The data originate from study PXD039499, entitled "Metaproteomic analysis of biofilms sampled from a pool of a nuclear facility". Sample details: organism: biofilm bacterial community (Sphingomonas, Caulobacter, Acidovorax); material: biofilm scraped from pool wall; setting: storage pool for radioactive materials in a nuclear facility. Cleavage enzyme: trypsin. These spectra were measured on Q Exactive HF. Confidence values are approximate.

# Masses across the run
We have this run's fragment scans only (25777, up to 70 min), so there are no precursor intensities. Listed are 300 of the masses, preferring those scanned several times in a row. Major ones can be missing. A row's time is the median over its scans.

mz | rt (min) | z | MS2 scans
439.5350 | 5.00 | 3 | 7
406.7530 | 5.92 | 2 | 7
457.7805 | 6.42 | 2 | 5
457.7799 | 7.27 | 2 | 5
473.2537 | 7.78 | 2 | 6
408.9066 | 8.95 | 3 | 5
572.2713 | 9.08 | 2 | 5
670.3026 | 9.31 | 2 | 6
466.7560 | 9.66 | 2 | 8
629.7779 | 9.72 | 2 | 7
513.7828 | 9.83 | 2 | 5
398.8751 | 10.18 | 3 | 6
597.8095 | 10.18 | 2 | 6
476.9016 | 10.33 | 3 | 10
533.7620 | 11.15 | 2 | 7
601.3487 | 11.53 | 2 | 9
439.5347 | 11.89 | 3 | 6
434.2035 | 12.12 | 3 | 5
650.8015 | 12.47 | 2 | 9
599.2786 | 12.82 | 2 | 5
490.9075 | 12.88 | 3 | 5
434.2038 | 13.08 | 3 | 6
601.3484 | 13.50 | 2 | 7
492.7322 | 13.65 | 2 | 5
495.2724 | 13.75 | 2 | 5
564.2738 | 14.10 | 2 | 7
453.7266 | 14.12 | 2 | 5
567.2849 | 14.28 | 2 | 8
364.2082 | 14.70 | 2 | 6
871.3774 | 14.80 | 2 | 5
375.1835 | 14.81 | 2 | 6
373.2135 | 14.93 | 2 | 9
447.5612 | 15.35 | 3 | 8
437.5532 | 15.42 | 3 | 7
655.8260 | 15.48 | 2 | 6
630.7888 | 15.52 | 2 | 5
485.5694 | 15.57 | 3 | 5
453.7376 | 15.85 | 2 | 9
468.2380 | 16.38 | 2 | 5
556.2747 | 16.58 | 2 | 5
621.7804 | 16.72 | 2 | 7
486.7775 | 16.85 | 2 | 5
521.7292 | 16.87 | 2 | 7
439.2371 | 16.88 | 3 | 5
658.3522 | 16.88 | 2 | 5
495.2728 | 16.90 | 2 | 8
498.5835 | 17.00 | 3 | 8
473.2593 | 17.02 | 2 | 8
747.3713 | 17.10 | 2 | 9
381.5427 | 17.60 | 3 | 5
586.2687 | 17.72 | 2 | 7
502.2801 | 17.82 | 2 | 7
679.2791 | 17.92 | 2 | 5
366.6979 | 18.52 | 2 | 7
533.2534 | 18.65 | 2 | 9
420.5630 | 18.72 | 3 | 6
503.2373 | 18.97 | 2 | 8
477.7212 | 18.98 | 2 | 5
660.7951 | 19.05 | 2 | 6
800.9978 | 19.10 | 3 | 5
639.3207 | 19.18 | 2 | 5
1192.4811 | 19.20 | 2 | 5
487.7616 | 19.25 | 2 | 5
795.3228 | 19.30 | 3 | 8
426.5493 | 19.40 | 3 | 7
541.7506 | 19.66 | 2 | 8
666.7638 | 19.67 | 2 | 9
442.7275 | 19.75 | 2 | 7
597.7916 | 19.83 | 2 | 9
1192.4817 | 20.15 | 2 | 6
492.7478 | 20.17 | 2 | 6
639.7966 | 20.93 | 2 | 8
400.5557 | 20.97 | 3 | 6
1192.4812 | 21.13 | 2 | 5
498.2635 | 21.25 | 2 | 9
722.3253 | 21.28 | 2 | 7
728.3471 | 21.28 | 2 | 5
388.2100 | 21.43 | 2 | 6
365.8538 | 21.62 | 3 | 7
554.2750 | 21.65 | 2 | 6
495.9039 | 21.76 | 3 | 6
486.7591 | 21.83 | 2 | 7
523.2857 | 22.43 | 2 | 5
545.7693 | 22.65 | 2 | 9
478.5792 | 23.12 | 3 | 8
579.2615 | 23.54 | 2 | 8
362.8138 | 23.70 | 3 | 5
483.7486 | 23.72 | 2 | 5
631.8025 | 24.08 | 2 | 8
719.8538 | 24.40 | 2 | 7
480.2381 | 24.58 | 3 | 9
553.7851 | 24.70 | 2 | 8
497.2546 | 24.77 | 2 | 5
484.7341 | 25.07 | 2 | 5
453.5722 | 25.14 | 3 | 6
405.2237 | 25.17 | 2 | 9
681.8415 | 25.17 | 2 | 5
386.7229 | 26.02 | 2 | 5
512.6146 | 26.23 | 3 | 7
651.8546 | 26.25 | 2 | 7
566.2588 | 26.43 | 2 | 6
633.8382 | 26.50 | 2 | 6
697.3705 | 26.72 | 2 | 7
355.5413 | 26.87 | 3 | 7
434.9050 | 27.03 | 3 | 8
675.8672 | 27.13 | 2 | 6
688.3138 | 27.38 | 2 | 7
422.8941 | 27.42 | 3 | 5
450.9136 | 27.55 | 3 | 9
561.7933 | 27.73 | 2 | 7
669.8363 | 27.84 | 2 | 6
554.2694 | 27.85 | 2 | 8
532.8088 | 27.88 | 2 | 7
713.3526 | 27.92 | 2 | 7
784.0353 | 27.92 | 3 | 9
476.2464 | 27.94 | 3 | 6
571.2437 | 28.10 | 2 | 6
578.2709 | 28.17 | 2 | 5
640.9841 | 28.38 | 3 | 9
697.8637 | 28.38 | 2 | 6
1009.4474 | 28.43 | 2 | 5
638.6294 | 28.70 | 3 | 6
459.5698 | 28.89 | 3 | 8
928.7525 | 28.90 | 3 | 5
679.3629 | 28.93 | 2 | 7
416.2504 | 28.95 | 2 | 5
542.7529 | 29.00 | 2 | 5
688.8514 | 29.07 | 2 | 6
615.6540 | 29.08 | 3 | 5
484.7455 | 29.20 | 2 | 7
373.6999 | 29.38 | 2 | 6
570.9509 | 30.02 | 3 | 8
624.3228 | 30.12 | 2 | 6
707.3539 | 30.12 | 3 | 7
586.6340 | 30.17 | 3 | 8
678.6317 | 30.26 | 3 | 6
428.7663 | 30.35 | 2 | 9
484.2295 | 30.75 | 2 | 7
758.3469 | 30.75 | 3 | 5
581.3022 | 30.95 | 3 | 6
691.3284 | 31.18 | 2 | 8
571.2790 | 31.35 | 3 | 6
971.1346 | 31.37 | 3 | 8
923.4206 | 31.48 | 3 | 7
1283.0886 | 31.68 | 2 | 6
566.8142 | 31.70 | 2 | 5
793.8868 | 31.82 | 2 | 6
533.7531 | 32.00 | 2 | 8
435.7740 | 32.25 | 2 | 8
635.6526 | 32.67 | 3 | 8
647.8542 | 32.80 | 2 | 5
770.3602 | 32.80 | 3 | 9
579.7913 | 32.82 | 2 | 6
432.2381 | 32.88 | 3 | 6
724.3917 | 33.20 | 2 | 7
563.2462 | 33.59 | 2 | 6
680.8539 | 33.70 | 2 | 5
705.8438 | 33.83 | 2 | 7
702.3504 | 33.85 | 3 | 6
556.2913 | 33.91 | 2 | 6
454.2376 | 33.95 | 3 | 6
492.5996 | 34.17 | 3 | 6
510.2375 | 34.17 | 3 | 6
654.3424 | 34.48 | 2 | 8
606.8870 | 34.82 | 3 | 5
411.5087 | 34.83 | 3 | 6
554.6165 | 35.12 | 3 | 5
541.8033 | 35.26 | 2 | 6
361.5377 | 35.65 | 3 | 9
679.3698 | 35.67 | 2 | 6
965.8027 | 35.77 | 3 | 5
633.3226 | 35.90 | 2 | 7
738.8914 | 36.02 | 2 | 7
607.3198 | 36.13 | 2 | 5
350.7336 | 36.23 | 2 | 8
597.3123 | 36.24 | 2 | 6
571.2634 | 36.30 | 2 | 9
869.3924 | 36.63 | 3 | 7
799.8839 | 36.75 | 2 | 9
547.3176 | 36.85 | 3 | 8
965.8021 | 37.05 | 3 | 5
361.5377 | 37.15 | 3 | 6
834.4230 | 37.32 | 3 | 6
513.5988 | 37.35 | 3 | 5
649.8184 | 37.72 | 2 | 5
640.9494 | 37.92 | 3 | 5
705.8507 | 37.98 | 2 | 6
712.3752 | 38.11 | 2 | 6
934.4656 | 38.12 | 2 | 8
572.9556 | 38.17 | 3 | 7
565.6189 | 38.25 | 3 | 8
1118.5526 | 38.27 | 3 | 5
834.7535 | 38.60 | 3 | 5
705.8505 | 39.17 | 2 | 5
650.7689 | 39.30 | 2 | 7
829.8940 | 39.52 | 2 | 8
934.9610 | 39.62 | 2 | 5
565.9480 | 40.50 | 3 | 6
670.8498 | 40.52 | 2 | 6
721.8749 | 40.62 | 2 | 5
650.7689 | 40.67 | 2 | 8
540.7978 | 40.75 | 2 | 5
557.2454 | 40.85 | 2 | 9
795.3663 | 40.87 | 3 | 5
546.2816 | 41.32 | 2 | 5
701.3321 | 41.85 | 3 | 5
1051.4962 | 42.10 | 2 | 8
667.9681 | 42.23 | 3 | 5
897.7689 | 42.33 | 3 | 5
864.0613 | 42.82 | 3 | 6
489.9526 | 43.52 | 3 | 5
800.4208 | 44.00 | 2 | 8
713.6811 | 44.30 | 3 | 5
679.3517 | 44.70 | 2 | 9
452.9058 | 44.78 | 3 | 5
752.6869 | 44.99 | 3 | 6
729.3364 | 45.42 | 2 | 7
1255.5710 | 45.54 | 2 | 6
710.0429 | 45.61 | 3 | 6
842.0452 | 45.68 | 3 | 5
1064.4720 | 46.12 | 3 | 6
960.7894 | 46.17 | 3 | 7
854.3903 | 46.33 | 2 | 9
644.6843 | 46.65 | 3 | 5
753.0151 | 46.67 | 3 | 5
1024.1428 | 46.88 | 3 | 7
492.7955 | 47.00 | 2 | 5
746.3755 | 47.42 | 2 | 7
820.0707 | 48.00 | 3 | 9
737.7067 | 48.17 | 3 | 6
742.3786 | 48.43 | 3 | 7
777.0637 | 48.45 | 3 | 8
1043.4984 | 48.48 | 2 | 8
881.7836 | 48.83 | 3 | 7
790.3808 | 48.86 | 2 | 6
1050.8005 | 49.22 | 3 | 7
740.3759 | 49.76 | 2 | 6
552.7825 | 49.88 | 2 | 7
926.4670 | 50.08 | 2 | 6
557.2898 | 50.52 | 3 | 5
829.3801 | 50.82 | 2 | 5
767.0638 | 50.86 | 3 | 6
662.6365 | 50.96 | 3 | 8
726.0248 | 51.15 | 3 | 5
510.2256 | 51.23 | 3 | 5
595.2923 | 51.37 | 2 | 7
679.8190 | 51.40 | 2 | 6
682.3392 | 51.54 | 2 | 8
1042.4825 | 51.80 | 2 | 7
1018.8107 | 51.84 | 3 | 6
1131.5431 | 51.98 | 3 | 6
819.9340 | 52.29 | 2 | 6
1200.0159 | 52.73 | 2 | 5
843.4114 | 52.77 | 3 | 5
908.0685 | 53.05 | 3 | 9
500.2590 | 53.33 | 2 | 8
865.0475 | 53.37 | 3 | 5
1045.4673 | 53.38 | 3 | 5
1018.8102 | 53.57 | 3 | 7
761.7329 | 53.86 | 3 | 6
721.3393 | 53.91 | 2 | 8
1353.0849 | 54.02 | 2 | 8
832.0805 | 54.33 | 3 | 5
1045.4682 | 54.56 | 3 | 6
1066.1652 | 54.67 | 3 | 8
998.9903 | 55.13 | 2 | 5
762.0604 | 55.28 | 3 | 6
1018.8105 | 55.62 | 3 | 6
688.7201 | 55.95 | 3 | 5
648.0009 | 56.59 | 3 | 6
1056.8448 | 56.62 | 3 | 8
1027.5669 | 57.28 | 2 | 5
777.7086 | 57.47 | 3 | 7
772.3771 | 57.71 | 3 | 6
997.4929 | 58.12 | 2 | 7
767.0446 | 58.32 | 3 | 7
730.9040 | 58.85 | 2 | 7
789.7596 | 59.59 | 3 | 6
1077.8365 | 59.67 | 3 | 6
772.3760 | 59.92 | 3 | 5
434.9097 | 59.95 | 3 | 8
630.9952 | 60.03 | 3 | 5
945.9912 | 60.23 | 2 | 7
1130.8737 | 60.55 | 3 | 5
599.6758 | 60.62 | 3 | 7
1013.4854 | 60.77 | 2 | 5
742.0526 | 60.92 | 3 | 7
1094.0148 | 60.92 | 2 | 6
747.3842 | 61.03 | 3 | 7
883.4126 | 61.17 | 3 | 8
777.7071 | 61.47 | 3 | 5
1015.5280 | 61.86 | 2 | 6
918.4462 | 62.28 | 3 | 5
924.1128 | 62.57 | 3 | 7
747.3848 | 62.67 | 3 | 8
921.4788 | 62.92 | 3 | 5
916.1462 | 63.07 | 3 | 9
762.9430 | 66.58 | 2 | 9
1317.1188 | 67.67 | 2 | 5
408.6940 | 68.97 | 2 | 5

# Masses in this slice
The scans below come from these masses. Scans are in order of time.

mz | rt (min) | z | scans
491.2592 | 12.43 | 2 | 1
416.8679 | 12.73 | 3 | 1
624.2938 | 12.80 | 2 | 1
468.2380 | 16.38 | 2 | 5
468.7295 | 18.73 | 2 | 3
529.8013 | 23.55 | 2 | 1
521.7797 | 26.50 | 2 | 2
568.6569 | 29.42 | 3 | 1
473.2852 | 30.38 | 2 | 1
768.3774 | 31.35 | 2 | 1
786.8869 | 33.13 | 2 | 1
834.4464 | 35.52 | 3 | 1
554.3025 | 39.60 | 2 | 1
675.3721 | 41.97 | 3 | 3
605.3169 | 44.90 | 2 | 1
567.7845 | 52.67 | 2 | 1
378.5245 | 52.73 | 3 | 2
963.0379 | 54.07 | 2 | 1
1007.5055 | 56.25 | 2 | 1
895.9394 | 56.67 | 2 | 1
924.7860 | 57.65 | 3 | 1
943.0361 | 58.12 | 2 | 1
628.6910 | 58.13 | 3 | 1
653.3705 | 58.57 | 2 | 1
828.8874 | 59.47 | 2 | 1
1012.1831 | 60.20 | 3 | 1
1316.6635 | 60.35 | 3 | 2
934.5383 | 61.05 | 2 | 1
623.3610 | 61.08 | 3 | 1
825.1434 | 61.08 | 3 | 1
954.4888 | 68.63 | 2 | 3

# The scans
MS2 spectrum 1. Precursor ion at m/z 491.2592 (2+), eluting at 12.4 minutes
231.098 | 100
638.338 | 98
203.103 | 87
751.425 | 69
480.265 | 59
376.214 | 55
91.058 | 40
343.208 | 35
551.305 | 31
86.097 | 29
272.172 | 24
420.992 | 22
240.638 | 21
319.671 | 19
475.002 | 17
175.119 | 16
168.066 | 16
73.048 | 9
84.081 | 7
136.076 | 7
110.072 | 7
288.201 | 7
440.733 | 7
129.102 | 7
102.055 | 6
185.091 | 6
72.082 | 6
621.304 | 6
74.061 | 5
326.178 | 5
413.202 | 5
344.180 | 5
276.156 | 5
Suggested sequence: TELSAHAPR
P(correct): 99%
Annotation: y1 (175.119), y2 (272.172), y3 (343.208), y4 (480.265), y4²⁺ (240.638), y5 (551.305), y5²⁺ (276.156), y6 (638.338), y6²⁺ (319.671), y7 (751.425), y7²⁺ (376.214), y8²⁺ (440.733), b2 (231.098), b3 (344.180), b4-H2O (413.202), b6-H2O (621.304), a1 (74.061), a2 (203.103), immonium L/I (86.097), immonium E (102.055), immonium H (110.072)

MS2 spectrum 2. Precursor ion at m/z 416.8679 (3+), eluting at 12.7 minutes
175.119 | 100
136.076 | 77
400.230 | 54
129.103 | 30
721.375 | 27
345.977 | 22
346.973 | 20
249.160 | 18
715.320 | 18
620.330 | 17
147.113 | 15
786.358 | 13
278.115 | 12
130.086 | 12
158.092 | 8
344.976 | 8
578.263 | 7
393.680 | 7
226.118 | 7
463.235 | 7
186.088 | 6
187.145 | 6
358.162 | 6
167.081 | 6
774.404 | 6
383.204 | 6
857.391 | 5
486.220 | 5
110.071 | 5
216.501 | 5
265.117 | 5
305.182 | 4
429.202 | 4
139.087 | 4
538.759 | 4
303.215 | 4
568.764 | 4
Suggested sequence: LYNAAHDQGMK via the M+1 peak
P(correct): 99%
Annotation: y1 (147.113), y4 (463.235), y5 (578.263), y6 (715.320), y6²⁺ (358.162), y7 (786.358), y7²⁺ (393.680), y8 (857.391), y8²⁺ (429.202), y9²⁺ (486.220), y1-H2O (129.103), y1-NH3 (130.086), a2 (249.160), immonium H (110.071), immonium Y (136.076)

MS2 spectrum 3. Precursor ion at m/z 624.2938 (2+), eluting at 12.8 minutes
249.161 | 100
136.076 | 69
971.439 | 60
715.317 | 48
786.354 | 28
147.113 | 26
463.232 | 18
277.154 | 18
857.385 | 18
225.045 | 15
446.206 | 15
Suggested sequence: LYNAAHDQGMK
P(correct): 99%
Annotation: y1 (147.113), y4 (463.232), y6 (715.317), y7 (786.354), y8 (857.385), y9 (971.439), b2 (277.154), y4-NH3 (446.206), a2 (249.161), immonium Y (136.076)

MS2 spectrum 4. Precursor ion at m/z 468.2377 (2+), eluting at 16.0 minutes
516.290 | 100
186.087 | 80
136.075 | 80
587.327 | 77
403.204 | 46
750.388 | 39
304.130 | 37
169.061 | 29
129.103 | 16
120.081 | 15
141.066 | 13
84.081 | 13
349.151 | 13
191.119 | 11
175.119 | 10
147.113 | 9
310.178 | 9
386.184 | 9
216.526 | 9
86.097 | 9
Suggested sequence: ANYALNNR
P(correct): 99%
Annotation: y1 (175.119), y3 (403.204), y4 (516.290), y5 (587.327), y6 (750.388), b2 (186.087), b3 (349.151), b2-NH3 (169.061), immonium L/I (86.097), immonium Y (136.075)

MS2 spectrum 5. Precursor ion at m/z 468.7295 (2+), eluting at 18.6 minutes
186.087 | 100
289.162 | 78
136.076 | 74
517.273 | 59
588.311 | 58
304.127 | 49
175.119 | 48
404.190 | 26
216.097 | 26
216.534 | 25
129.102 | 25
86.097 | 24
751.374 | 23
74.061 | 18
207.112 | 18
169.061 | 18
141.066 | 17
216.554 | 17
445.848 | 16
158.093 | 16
Relative to scan 4, this peptide measures about 0.98 Da heavier. Shared peaks include scan 4's b2 and y1. Shifted by that mass: that scan's y3 to 404.190, y4 to 517.273, y5 to 588.311, y6 to 751.374.
Suggested sequence: ANYALN[Deamidated]NR
P(correct): 90%
Not ruled out: ANYALNN[Deamidated]R [10%]
Positional isomers that this scan does not fully resolve.
Annotation for the leading candidate: y1 (175.119), y2 (289.162), y3 (404.190), y4 (517.273), y5 (588.311), y6 (751.374), b2 (186.087), b2-NH3 (169.061), a2 (158.093), immonium L/I (86.097), immonium Y (136.076)

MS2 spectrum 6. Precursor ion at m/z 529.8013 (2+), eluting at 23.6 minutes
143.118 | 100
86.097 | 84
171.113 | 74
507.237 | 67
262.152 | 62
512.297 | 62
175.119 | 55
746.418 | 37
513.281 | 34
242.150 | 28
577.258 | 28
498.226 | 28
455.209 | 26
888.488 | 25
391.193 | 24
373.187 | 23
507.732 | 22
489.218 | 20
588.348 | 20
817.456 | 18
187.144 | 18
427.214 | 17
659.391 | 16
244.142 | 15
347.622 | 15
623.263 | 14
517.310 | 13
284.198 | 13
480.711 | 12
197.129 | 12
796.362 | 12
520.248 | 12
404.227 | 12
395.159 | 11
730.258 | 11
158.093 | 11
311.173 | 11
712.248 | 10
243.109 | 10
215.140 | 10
Suggested sequence: VAAASAALAASR
P(correct): 99%
Annotation: y1 (175.119), y2 (262.152), y4 (404.227), y5 (517.310), y6 (588.348), y7 (659.391), y8 (746.418), y9 (817.456), y10 (888.488), b2 (171.113), b3 (242.150), y1-NH3 (158.093), y2-H2O (244.142), a2 (143.118), immonium L/I (86.097)

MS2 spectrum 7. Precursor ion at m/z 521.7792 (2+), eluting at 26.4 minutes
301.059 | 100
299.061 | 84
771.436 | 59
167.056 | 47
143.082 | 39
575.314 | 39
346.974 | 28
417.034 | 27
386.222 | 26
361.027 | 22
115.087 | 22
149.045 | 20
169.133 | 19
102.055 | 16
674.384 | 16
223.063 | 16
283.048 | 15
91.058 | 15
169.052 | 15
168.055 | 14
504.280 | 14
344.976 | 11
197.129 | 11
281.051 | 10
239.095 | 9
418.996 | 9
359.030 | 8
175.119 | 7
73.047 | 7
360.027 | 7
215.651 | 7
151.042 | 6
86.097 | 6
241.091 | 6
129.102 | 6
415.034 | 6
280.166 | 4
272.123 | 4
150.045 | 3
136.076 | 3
Suggested sequence: AAEPVASLER
P(correct): 99%
Annotation: y1 (175.119), y4 (504.280), y5 (575.314), y6 (674.384), y7 (771.436), y7²⁺ (386.222), b2 (143.082), b3 (272.123), a2 (115.087), immonium L/I (86.097), immonium E (102.055)

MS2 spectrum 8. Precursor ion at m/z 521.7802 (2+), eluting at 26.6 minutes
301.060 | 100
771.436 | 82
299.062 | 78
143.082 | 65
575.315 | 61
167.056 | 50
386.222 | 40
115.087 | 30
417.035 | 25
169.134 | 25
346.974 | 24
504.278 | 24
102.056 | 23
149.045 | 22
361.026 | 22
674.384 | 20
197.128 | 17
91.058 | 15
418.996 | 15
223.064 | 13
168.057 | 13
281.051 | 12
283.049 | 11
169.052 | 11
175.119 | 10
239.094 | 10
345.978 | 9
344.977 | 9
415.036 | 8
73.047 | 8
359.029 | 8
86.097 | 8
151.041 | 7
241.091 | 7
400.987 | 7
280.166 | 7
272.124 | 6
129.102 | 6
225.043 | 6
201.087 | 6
The same precursor as scan 7 and at about the same time. The peaks in common include scan 7's b2, b3, y1, y4, y5, y6, y7 and y7²⁺.
Suggested sequence: AAEPVASLER
P(correct): 99%
Annotation: y1 (175.119), y4 (504.278), y5 (575.315), y6 (674.384), y7 (771.436), y7²⁺ (386.222), b2 (143.082), b3 (272.124), a2 (115.087), immonium L/I (86.097), immonium E (102.056)

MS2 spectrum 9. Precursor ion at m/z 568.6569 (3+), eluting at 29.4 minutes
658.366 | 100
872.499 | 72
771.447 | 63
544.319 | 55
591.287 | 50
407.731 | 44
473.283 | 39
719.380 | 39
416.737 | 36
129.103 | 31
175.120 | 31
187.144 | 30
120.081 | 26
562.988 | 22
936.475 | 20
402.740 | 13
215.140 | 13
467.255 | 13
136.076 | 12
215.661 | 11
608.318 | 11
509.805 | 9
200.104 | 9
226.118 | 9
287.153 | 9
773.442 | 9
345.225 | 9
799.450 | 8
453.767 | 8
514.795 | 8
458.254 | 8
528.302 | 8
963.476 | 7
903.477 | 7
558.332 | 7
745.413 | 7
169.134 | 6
Suggested sequence: FRATDKLTLNAQAVR
P(correct): 99%
Annotation: y1 (175.120), y3 (345.225), y4 (473.283), y5 (544.319), y6 (658.366), y7 (771.447), y8 (872.499), b5 (591.287), b6 (719.380), b7²⁺ (416.737), b8²⁺ (467.255), b2-NH3 (287.153), b4-H2O (458.254), b7-H2O²⁺ (407.731), b9-H2O²⁺ (514.795), precursor-NH3³⁺ (562.988), int. LT-CO (187.144), int. AQ (200.104), int. LT (215.140), immonium F (120.081)

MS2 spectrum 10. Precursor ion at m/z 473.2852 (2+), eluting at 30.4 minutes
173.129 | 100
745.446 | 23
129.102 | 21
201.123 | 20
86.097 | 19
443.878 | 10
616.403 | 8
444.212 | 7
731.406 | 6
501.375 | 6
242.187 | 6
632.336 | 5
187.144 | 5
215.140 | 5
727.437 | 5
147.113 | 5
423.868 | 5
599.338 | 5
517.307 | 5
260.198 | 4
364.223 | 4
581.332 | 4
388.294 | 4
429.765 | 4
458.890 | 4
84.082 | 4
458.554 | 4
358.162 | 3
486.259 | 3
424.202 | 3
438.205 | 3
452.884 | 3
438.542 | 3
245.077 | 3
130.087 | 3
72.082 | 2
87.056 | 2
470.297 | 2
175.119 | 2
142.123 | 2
Suggested sequence: SLEDLKLK
P(correct): 99%
Annotation: y1 (147.113), y2 (260.198), y3 (388.294), y4 (501.375), y5 (616.403), y6 (745.446), y7²⁺ (429.765), b2 (201.123), y1-H2O (129.102), y1-NH3 (130.087), y2-H2O (242.187), y6-H2O (727.437), y6-H2O²⁺ (364.223), a2 (173.129), int. ED (245.077), int. LED (358.162), int. DLKL (470.297), int. EDLK (486.259), immonium K-NH3 (84.082), immonium L/I (86.097)

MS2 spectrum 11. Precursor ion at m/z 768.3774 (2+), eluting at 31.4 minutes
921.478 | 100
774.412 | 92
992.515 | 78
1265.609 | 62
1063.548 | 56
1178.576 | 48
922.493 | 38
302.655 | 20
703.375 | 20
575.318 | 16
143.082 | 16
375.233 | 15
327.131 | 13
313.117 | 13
Suggested sequence: AAQSDAAFAQAEVTR
P(correct): 99%
Annotation: y3 (375.233), y5 (575.318), y6 (703.375), y7 (774.412), y8 (921.478), y9 (992.515), y10 (1063.548), y11 (1178.576), y12 (1265.609), b2 (143.082)

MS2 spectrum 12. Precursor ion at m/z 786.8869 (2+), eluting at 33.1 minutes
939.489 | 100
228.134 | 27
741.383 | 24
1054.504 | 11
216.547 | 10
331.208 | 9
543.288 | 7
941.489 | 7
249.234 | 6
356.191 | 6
Suggested sequence: AGVQYDPTPTPDVGR
P(correct): 99%
Annotation: y3 (331.208), y5 (543.288), y7 (741.383), y9 (939.489), y10 (1054.504), b3 (228.134), b4 (356.191)

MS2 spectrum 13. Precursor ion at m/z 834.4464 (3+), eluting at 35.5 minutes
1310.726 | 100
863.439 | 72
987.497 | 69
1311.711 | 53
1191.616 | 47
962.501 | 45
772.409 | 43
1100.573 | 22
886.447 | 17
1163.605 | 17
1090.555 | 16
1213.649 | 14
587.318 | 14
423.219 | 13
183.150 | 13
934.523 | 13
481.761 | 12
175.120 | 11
Suggested sequence: RTAAYAGTAVQTPILTNGQVQNAR
P(correct): 90%
Annotation: y1 (175.120), y5 (587.318), y7 (772.409), y8 (886.447), y9 (987.497), y10 (1100.573), y11 (1213.649), y12 (1310.726), b9 (863.439), b10 (962.501), b10²⁺ (481.761), b11 (1090.555), b12 (1191.616), b9-H2O²⁺ (423.219)

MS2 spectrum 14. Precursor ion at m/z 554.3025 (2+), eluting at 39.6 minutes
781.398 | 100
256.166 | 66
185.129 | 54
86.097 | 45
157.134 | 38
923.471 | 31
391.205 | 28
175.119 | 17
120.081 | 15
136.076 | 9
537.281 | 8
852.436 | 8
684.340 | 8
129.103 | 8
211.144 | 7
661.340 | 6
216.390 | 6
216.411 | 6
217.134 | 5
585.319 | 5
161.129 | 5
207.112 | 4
Suggested sequence: ALAAPFYQAR
P(correct): 99%
Annotation: y1 (175.119), y4 (537.281), y5 (684.340), y6 (781.398), y6²⁺ (391.205), y7 (852.436), y8 (923.471), b2 (185.129), b3 (256.166), a2 (157.134), immonium L/I (86.097), immonium F (120.081), immonium Y (136.076)

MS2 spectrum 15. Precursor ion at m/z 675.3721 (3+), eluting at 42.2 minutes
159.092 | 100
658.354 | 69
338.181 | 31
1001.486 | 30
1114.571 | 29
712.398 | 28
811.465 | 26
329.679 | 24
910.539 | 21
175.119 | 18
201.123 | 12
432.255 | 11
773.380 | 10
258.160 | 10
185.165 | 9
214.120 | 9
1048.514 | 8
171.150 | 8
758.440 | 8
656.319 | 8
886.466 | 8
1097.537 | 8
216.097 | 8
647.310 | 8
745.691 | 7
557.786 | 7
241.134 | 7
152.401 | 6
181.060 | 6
Suggested sequence: KGEVVQAVVLDIDPEKER
P(correct): 99%
Annotation: y1 (175.119), y3 (432.255), y5 (658.354), y5²⁺ (329.679), y6 (773.380), y7 (886.466), y8 (1001.486), y9 (1114.571), y9²⁺ (557.786), b7 (712.398), b8 (811.465), b9 (910.539), y9-NH3 (1097.537)

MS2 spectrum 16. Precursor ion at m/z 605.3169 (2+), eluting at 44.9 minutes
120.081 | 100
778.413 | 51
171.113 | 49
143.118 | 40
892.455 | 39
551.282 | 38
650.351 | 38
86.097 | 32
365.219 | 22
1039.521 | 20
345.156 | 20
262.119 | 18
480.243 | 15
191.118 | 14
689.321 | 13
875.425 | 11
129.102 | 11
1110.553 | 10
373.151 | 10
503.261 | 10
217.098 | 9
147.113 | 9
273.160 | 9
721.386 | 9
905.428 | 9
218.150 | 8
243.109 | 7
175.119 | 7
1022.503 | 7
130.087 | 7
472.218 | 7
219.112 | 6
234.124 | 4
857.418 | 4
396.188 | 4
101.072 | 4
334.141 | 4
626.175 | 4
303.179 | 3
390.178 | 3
Suggested sequence: VAFNGAVADFAK
P(correct): 99%
Annotation: y1 (147.113), y2 (218.150), y3 (365.219), y4 (480.243), y5 (551.282), y6 (650.351), y7 (721.386), y8 (778.413), y9 (892.455), y10 (1039.521), y11 (1110.553), b2 (171.113), y1-H2O (129.102), y1-NH3 (130.087), y9-NH3 (875.425), y10-NH3 (1022.503), b5-NH3 (472.218), a2 (143.118), int. AF-CO (191.118), int. AF (219.112), int. FN-CO (234.124), int. NGA (243.109), int. FN (262.119), int. ADF (334.141), int. AFNG (390.178), immonium F (120.081)

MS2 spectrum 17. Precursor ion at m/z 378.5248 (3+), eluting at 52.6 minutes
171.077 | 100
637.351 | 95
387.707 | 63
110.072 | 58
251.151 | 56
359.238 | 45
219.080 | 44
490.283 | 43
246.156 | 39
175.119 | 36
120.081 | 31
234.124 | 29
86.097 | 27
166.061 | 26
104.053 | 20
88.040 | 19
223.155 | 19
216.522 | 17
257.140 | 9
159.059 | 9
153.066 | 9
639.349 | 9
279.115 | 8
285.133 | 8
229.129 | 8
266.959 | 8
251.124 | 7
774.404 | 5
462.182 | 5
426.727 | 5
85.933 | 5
Suggested sequence: DMLHFMIAR
P(correct): 99%
Annotation: y1 (175.119), y2 (246.156), y3 (359.238), y4 (490.283), y5 (637.351), y6 (774.404), y6²⁺ (387.707), y2-NH3 (229.129), a1 (88.040), a2 (219.080), int. LH-CO (223.155), int. LH (251.151), int. HF-CO (257.140), int. FM (279.115), int. HF (285.133), immonium L/I (86.097), immonium M (104.053), immonium H (110.072), immonium F (120.081)

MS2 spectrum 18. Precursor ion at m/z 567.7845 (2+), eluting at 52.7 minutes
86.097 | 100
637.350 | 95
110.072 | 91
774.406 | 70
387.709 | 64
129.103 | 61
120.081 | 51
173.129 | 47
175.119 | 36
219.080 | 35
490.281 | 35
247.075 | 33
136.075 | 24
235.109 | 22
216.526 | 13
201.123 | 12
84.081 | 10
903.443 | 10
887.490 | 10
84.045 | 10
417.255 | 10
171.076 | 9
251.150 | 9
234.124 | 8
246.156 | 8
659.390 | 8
Suggested sequence: DMLHFMIAR via the M+1 peak
P(correct): 99%
Annotation: y1 (175.119), y2 (246.156), y4 (490.281), y5 (637.350), y6 (774.406), y6²⁺ (387.709), y7 (887.490), b2 (247.075), a2 (219.080), int. LH (251.150), immonium L/I (86.097), immonium H (110.072), immonium F (120.081)

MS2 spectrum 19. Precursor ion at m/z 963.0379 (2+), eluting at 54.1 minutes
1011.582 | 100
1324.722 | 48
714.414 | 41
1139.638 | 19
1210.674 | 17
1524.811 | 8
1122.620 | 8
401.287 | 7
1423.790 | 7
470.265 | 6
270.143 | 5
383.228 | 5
Suggested sequence: LSSITVNAQPTVPTDLIR
P(correct): 90%
Annotation: y3 (401.287), y6 (714.414), y9 (1011.582), y10 (1139.638), y11 (1210.674), y12 (1324.722), y13 (1423.790), y10-NH3 (1122.620), b3-H2O (270.143), b4-H2O (383.228)

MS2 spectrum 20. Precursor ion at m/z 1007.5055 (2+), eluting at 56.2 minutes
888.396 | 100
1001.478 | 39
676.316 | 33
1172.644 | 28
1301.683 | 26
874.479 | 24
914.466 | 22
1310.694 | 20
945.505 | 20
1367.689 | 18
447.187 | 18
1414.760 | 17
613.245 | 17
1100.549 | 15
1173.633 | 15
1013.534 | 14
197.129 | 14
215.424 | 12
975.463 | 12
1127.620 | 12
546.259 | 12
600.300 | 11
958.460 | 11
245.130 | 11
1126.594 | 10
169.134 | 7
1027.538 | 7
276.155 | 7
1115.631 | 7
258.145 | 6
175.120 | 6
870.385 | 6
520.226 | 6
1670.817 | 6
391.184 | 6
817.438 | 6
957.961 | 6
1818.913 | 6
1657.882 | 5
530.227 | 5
Suggested sequence: VPFSDTGPIVIPDGVEDEK
P(correct): 99%
Annotation: y2 (276.155), y3 (391.184), y4 (520.226), y6 (676.316), y8 (888.396), y9 (1001.478), y10 (1100.549), y12 (1310.694), y13 (1367.689), y16 (1670.817), y18²⁺ (957.961), b2 (197.129), b5 (546.259), b9 (914.466), b10 (1013.534), y2-H2O (258.145), y8-H2O (870.385), a2 (169.134), int. PF (245.130), int. PFSD (447.187), int. PDGVED (613.245), y18²⁺+i (958.460)

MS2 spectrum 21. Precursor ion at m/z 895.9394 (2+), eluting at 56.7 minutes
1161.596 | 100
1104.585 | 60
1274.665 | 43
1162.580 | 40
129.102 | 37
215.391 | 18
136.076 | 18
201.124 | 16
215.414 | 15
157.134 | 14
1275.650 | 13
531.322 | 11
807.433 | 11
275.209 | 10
Suggested sequence: AGMAGELGPEAFETVVGR
P(correct): 90%
Annotation: y5 (531.322), y7 (807.433), y10 (1104.585), y11 (1161.596), y12 (1274.665), int. TV (201.124)

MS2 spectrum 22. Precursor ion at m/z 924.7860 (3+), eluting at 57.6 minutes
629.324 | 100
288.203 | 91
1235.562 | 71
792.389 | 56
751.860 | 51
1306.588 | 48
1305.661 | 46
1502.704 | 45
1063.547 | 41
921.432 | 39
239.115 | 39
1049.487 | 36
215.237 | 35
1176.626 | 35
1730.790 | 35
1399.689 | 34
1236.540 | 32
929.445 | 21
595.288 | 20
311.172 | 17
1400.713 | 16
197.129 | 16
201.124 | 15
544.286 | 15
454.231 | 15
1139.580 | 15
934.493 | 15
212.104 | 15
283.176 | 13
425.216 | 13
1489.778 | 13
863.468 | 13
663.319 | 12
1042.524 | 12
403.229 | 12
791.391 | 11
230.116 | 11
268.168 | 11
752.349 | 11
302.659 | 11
Suggested sequence: GATVLSAAEELPMPVAGEQEYPEDIR
P(correct): 99%
Annotation: y2 (288.203), y3 (403.229), y5 (629.324), y6 (792.389), y7 (921.432), y8 (1049.487), y10 (1235.562), y11 (1306.588), y13 (1502.704), y13²⁺ (751.860), y15 (1730.790), b3 (230.116), b10 (929.445), b11 (1042.524), b12 (1139.580), b3-H2O (212.104), b4-H2O (311.172), int. PV (197.129), int. TV (201.124), int. PVAGE (454.231)

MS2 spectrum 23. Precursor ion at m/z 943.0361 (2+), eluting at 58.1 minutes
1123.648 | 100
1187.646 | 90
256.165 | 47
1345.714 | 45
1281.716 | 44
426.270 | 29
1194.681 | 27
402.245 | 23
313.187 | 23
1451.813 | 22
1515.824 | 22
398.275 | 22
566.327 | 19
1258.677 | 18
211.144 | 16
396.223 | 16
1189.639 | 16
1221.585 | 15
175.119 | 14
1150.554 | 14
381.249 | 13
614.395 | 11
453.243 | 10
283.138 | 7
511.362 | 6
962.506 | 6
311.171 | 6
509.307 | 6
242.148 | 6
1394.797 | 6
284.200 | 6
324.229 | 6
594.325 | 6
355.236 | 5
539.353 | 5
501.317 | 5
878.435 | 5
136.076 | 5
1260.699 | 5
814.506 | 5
Suggested sequence: AALLGLSAPEM[Oxidation]TVLVGGLR via the M+1 peak
P(correct): 95%
Annotation: y1 (175.119), y4 (402.245), y5 (501.317), y6 (614.395), y8 (814.506), y11 (1187.646), y11²⁺ (594.325), y12 (1258.677), y13 (1345.714), y15 (1515.824), b3 (256.165), b5 (426.270), b6 (539.353), y11-CH4SO (1123.648), y12-CH4SO (1194.681), y13-CH4SO (1281.716), y14-CH4SO (1394.797), y15-CH4SO (1451.813), a5 (398.275), a6 (511.362), int. ALLG (355.236)

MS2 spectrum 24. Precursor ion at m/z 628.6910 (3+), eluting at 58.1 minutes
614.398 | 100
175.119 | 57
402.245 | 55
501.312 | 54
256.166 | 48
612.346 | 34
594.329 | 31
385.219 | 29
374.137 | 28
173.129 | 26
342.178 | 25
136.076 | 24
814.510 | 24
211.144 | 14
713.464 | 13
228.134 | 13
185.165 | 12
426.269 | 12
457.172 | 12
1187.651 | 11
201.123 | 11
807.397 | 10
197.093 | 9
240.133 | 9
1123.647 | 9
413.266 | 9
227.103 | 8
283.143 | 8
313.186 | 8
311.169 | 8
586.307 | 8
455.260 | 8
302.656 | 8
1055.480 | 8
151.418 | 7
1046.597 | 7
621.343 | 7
Suggested sequence: AALLGLSAPEM[Oxidation]TVLVGGLR
P(correct): 99%
Annotation: y1 (175.119), y4 (402.245), y5 (501.312), y6 (614.398), y7 (713.464), y8 (814.510), y11 (1187.651), y11²⁺ (594.329), b3 (256.166), b5 (426.269), y4-NH3 (385.219), y11-CH4SO (1123.647), int. LS-CO (173.129), int. LS (201.123), int. PE (227.103), int. GGL (228.134), int. PEM[Oxidation] (374.137)

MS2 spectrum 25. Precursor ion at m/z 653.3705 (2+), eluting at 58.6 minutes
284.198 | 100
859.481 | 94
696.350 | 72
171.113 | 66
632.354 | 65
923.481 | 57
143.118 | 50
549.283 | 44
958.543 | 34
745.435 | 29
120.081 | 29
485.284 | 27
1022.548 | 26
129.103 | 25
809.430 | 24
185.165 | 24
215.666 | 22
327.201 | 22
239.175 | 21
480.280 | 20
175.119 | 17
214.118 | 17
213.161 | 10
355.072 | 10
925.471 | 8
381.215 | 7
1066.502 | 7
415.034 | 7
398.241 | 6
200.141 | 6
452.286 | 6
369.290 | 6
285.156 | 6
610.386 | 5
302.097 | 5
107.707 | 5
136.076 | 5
Suggested sequence: GILVNIFGGIM[Oxidation]R
P(correct): 99%
Annotation: y1 (175.119), y5 (549.283), y6 (696.350), y7 (809.430), y8 (923.481), y9 (1022.548), b2 (171.113), b3 (284.198), b6 (610.386), y5-CH4SO (485.284), y6-CH4SO (632.354), y7-CH4SO (745.435), y8-CH4SO (859.481), y9-CH4SO (958.543), b5-NH3 (480.280), a2 (143.118), int. LV-CO (185.165), int. LV (213.161), int. VN (214.118), int. LVN (327.201), immonium F (120.081)

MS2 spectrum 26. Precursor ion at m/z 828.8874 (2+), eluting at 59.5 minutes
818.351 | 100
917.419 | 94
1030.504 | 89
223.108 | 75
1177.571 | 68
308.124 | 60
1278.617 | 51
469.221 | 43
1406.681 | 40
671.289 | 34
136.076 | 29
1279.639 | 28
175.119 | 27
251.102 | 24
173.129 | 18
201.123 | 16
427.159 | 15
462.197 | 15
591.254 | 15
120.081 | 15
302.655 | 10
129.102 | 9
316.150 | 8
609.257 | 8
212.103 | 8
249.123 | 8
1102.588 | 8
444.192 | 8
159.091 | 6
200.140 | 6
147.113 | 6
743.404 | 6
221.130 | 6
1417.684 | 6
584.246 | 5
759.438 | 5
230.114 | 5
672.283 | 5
Suggested sequence: SYGATFLVFSDYMR
P(correct): 99%
Annotation: y1 (175.119), y3 (469.221), y4 (584.246), y5 (671.289), y6 (818.351), y7 (917.419), y8 (1030.504), y9 (1177.571), y10 (1278.617), y12 (1406.681), b2 (251.102), b3 (308.124), b5-H2O (462.197), a2 (223.108), int. GAT-H2O (212.103), int. TF-CO (221.130), int. GAT (230.114), int. TF (249.123), immonium F (120.081), immonium Y (136.076)

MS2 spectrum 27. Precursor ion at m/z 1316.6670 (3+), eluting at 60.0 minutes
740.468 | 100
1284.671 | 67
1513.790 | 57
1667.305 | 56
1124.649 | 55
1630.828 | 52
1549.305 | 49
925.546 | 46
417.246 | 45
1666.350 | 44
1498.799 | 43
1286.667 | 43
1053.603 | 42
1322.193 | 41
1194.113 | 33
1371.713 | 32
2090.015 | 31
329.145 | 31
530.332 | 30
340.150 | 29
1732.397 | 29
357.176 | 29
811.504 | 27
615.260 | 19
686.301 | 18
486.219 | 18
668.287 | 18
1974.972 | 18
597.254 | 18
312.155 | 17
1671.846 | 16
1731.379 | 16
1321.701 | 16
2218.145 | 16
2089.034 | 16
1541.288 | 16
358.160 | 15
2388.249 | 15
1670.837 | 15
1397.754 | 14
Suggested sequence: EDIQEAYAGDIVALAGLKDTTTGDTLC[Carbamidomethyl]AQNAPIILER via the M+2 peak
P(correct): 99%
Annotation: y3 (417.246), y4 (530.332), y6 (740.468), y7 (811.504), y8 (925.546), y9 (1053.603), y10 (1124.649), y11 (1284.671), y12 (1397.754), y13 (1498.799), y15 (1670.837), y19 (2089.034), y22²⁺ (1194.113), y25²⁺ (1321.701), y29²⁺ (1513.790), y30²⁺ (1549.305), y31²⁺ (1630.828), y32²⁺ (1666.350), b3 (358.160), b4 (486.219), b5 (615.260), b6 (686.301), b3-H2O (340.150), b5-H2O (597.254), b6-H2O (668.287), int. QEA (329.145), int. DIQ (357.176), y25²⁺+i (1322.193), y15+i (1671.846)

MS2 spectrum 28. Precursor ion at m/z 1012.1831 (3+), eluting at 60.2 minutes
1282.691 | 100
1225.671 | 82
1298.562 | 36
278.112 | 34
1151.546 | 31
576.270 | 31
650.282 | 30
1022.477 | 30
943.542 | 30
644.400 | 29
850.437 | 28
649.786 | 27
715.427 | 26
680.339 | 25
Suggested sequence: TVNVHEVGADEM[Oxidation]ILDLGPNAVEALGDVLK
P(correct): 50%
Not ruled out: TVNVHEVAGDEM[Oxidation]ILDLGPNAVEALGDVLK [40%]
The evidence is split between these peptides.
Annotation for the leading candidate: y6 (644.400), y7 (715.427), y9 (943.542), y12 (1225.671), y13 (1282.691), b6 (680.339), b10 (1022.477), b11 (1151.546), b11²⁺ (576.270), b12 (1298.562), b12²⁺ (649.786), b12²⁺+i (650.282)

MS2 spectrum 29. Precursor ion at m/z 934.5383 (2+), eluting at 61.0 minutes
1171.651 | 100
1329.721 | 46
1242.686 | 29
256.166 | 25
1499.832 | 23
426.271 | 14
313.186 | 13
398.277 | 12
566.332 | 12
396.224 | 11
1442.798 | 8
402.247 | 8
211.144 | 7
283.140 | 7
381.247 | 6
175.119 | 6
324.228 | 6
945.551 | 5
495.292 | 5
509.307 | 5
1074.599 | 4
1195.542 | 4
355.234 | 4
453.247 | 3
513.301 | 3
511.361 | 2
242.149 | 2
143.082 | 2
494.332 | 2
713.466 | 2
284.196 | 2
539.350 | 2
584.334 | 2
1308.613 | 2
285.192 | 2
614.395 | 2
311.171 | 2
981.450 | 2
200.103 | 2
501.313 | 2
Compared with scan 24, this peptide measures about 15.99 Da lighter. Shared peaks include that scan's b3, b5, y1, y4, y5, y6 and y7. Moved by the same mass: scan 24's y11 to 1171.651.
Suggested sequence: AALLGLSAPEMTVLVGGLR
P(correct): 99%
Annotation: y1 (175.119), y4 (402.247), y5 (501.313), y6 (614.395), y7 (713.466), y9 (945.551), y10 (1074.599), y11 (1171.651), y12 (1242.686), y13 (1329.721), y14 (1442.798), y15 (1499.832), b2 (143.082), b3 (256.166), b5 (426.271), b6 (539.350), a5 (398.277), a6 (511.361), int. LLG (284.196), int. ALLG (355.234)

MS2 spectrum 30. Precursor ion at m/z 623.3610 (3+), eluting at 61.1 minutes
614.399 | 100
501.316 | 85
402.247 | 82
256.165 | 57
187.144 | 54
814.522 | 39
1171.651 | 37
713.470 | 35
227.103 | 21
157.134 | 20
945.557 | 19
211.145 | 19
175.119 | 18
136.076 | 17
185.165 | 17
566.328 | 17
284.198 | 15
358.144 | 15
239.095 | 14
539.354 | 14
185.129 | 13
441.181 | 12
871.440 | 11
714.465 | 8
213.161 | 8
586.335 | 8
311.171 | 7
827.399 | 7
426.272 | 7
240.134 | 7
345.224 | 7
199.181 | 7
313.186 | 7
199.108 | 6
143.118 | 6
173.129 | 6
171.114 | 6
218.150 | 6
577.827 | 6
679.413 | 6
The same neutral mass as scan 29, at another charge and at about the same time. Shared peaks include scan 29's b6, y1, y4, y5, y6, y7, y9 and y11.
Suggested sequence: AALLGLSAPEMTVLVGGLR
P(correct): 99%
Annotation: y1 (175.119), y3 (345.224), y4 (402.247), y5 (501.316), y6 (614.399), y7 (713.470), y8 (814.522), y9 (945.557), y11 (1171.651), y11²⁺ (586.335), b3 (256.165), b5 (426.272), b6 (539.354), b8-H2O (679.413), int. LG-CO (143.118), int. AL-CO (157.134), int. LG (171.114), int. AL (185.129), int. VL-CO (185.165), int. PE-CO (199.108), int. VL (213.161), int. PE (227.103), int. LLG (284.198), int. PEM (358.144)

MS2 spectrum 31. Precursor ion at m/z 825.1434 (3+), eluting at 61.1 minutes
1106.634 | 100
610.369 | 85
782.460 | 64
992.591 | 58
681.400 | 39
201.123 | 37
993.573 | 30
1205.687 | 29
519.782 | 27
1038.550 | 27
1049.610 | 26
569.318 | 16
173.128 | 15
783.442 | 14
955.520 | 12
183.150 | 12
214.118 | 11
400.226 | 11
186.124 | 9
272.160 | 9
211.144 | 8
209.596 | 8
Suggested sequence: TVAQSQNLLTVLVGGPITAPLPAGR
P(correct): 90%
Annotation: y6 (610.369), y7 (681.400), y8 (782.460), y10 (992.591), y11 (1049.610), y12 (1106.634), y13 (1205.687), b2 (201.123), b3 (272.160), b9 (955.520), b10-H2O (1038.550), a2 (173.128), int. PI-CO (183.150), int. PI (211.144), int. VGG (214.118)

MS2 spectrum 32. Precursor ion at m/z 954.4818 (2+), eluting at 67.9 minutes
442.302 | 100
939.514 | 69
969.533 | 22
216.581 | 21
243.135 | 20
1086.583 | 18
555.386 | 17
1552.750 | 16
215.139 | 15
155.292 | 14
Suggested sequence: ELLSSYEFPGDDIPVVK
P(correct): 90%
Annotation: y4 (442.302), y5 (555.386), y9 (939.514), y10 (1086.583), y14 (1552.750), b2 (243.135), a2 (215.139)

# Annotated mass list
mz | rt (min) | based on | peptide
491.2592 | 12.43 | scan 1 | TELSAHAPR
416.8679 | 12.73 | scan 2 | LYNAAHDQGMK via the M+1 peak
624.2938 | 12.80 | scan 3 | LYNAAHDQGMK
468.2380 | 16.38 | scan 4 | ANYALNNR
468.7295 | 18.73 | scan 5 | ANYALN[Deamidated]NR (site uncertain)
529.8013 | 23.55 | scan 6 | VAAASAALAASR
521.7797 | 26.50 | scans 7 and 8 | AAEPVASLER
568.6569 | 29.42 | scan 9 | FRATDKLTLNAQAVR
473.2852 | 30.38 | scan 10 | SLEDLKLK
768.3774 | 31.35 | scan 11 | AAQSDAAFAQAEVTR
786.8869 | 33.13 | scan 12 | AGVQYDPTPTPDVGR
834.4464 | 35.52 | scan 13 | RTAAYAGTAVQTPILTNGQVQNAR
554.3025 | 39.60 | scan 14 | ALAAPFYQAR
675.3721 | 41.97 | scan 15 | KGEVVQAVVLDIDPEKER
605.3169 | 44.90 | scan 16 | VAFNGAVADFAK
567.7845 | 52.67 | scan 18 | DMLHFMIAR via the M+1 peak
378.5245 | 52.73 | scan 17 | DMLHFMIAR
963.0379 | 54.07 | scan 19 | LSSITVNAQPTVPTDLIR
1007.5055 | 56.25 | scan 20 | VPFSDTGPIVIPDGVEDEK
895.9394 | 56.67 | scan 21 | AGMAGELGPEAFETVVGR
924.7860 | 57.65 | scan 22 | GATVLSAAEELPMPVAGEQEYPEDIR
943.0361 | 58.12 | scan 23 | AALLGLSAPEM[Oxidation]TVLVGGLR via the M+1 peak
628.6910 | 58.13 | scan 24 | AALLGLSAPEM[Oxidation]TVLVGGLR
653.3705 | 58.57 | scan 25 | GILVNIFGGIM[Oxidation]R
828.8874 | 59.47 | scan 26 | SYGATFLVFSDYMR
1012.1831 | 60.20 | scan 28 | TVNVHEVGADEM[Oxidation]ILDLGPNAVEALGDVLK (only a guess)
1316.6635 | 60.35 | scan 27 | EDIQEAYAGDIVALAGLKDTTTGDTLC[Carbamidomethyl]AQNAPIILER via the M+2 peak
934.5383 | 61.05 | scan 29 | AALLGLSAPEMTVLVGGLR
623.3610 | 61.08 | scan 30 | AALLGLSAPEMTVLVGGLR
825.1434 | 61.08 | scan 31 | TVAQSQNLLTVLVGGPITAPLPAGR
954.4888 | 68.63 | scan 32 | ELLSSYEFPGDDIPVVK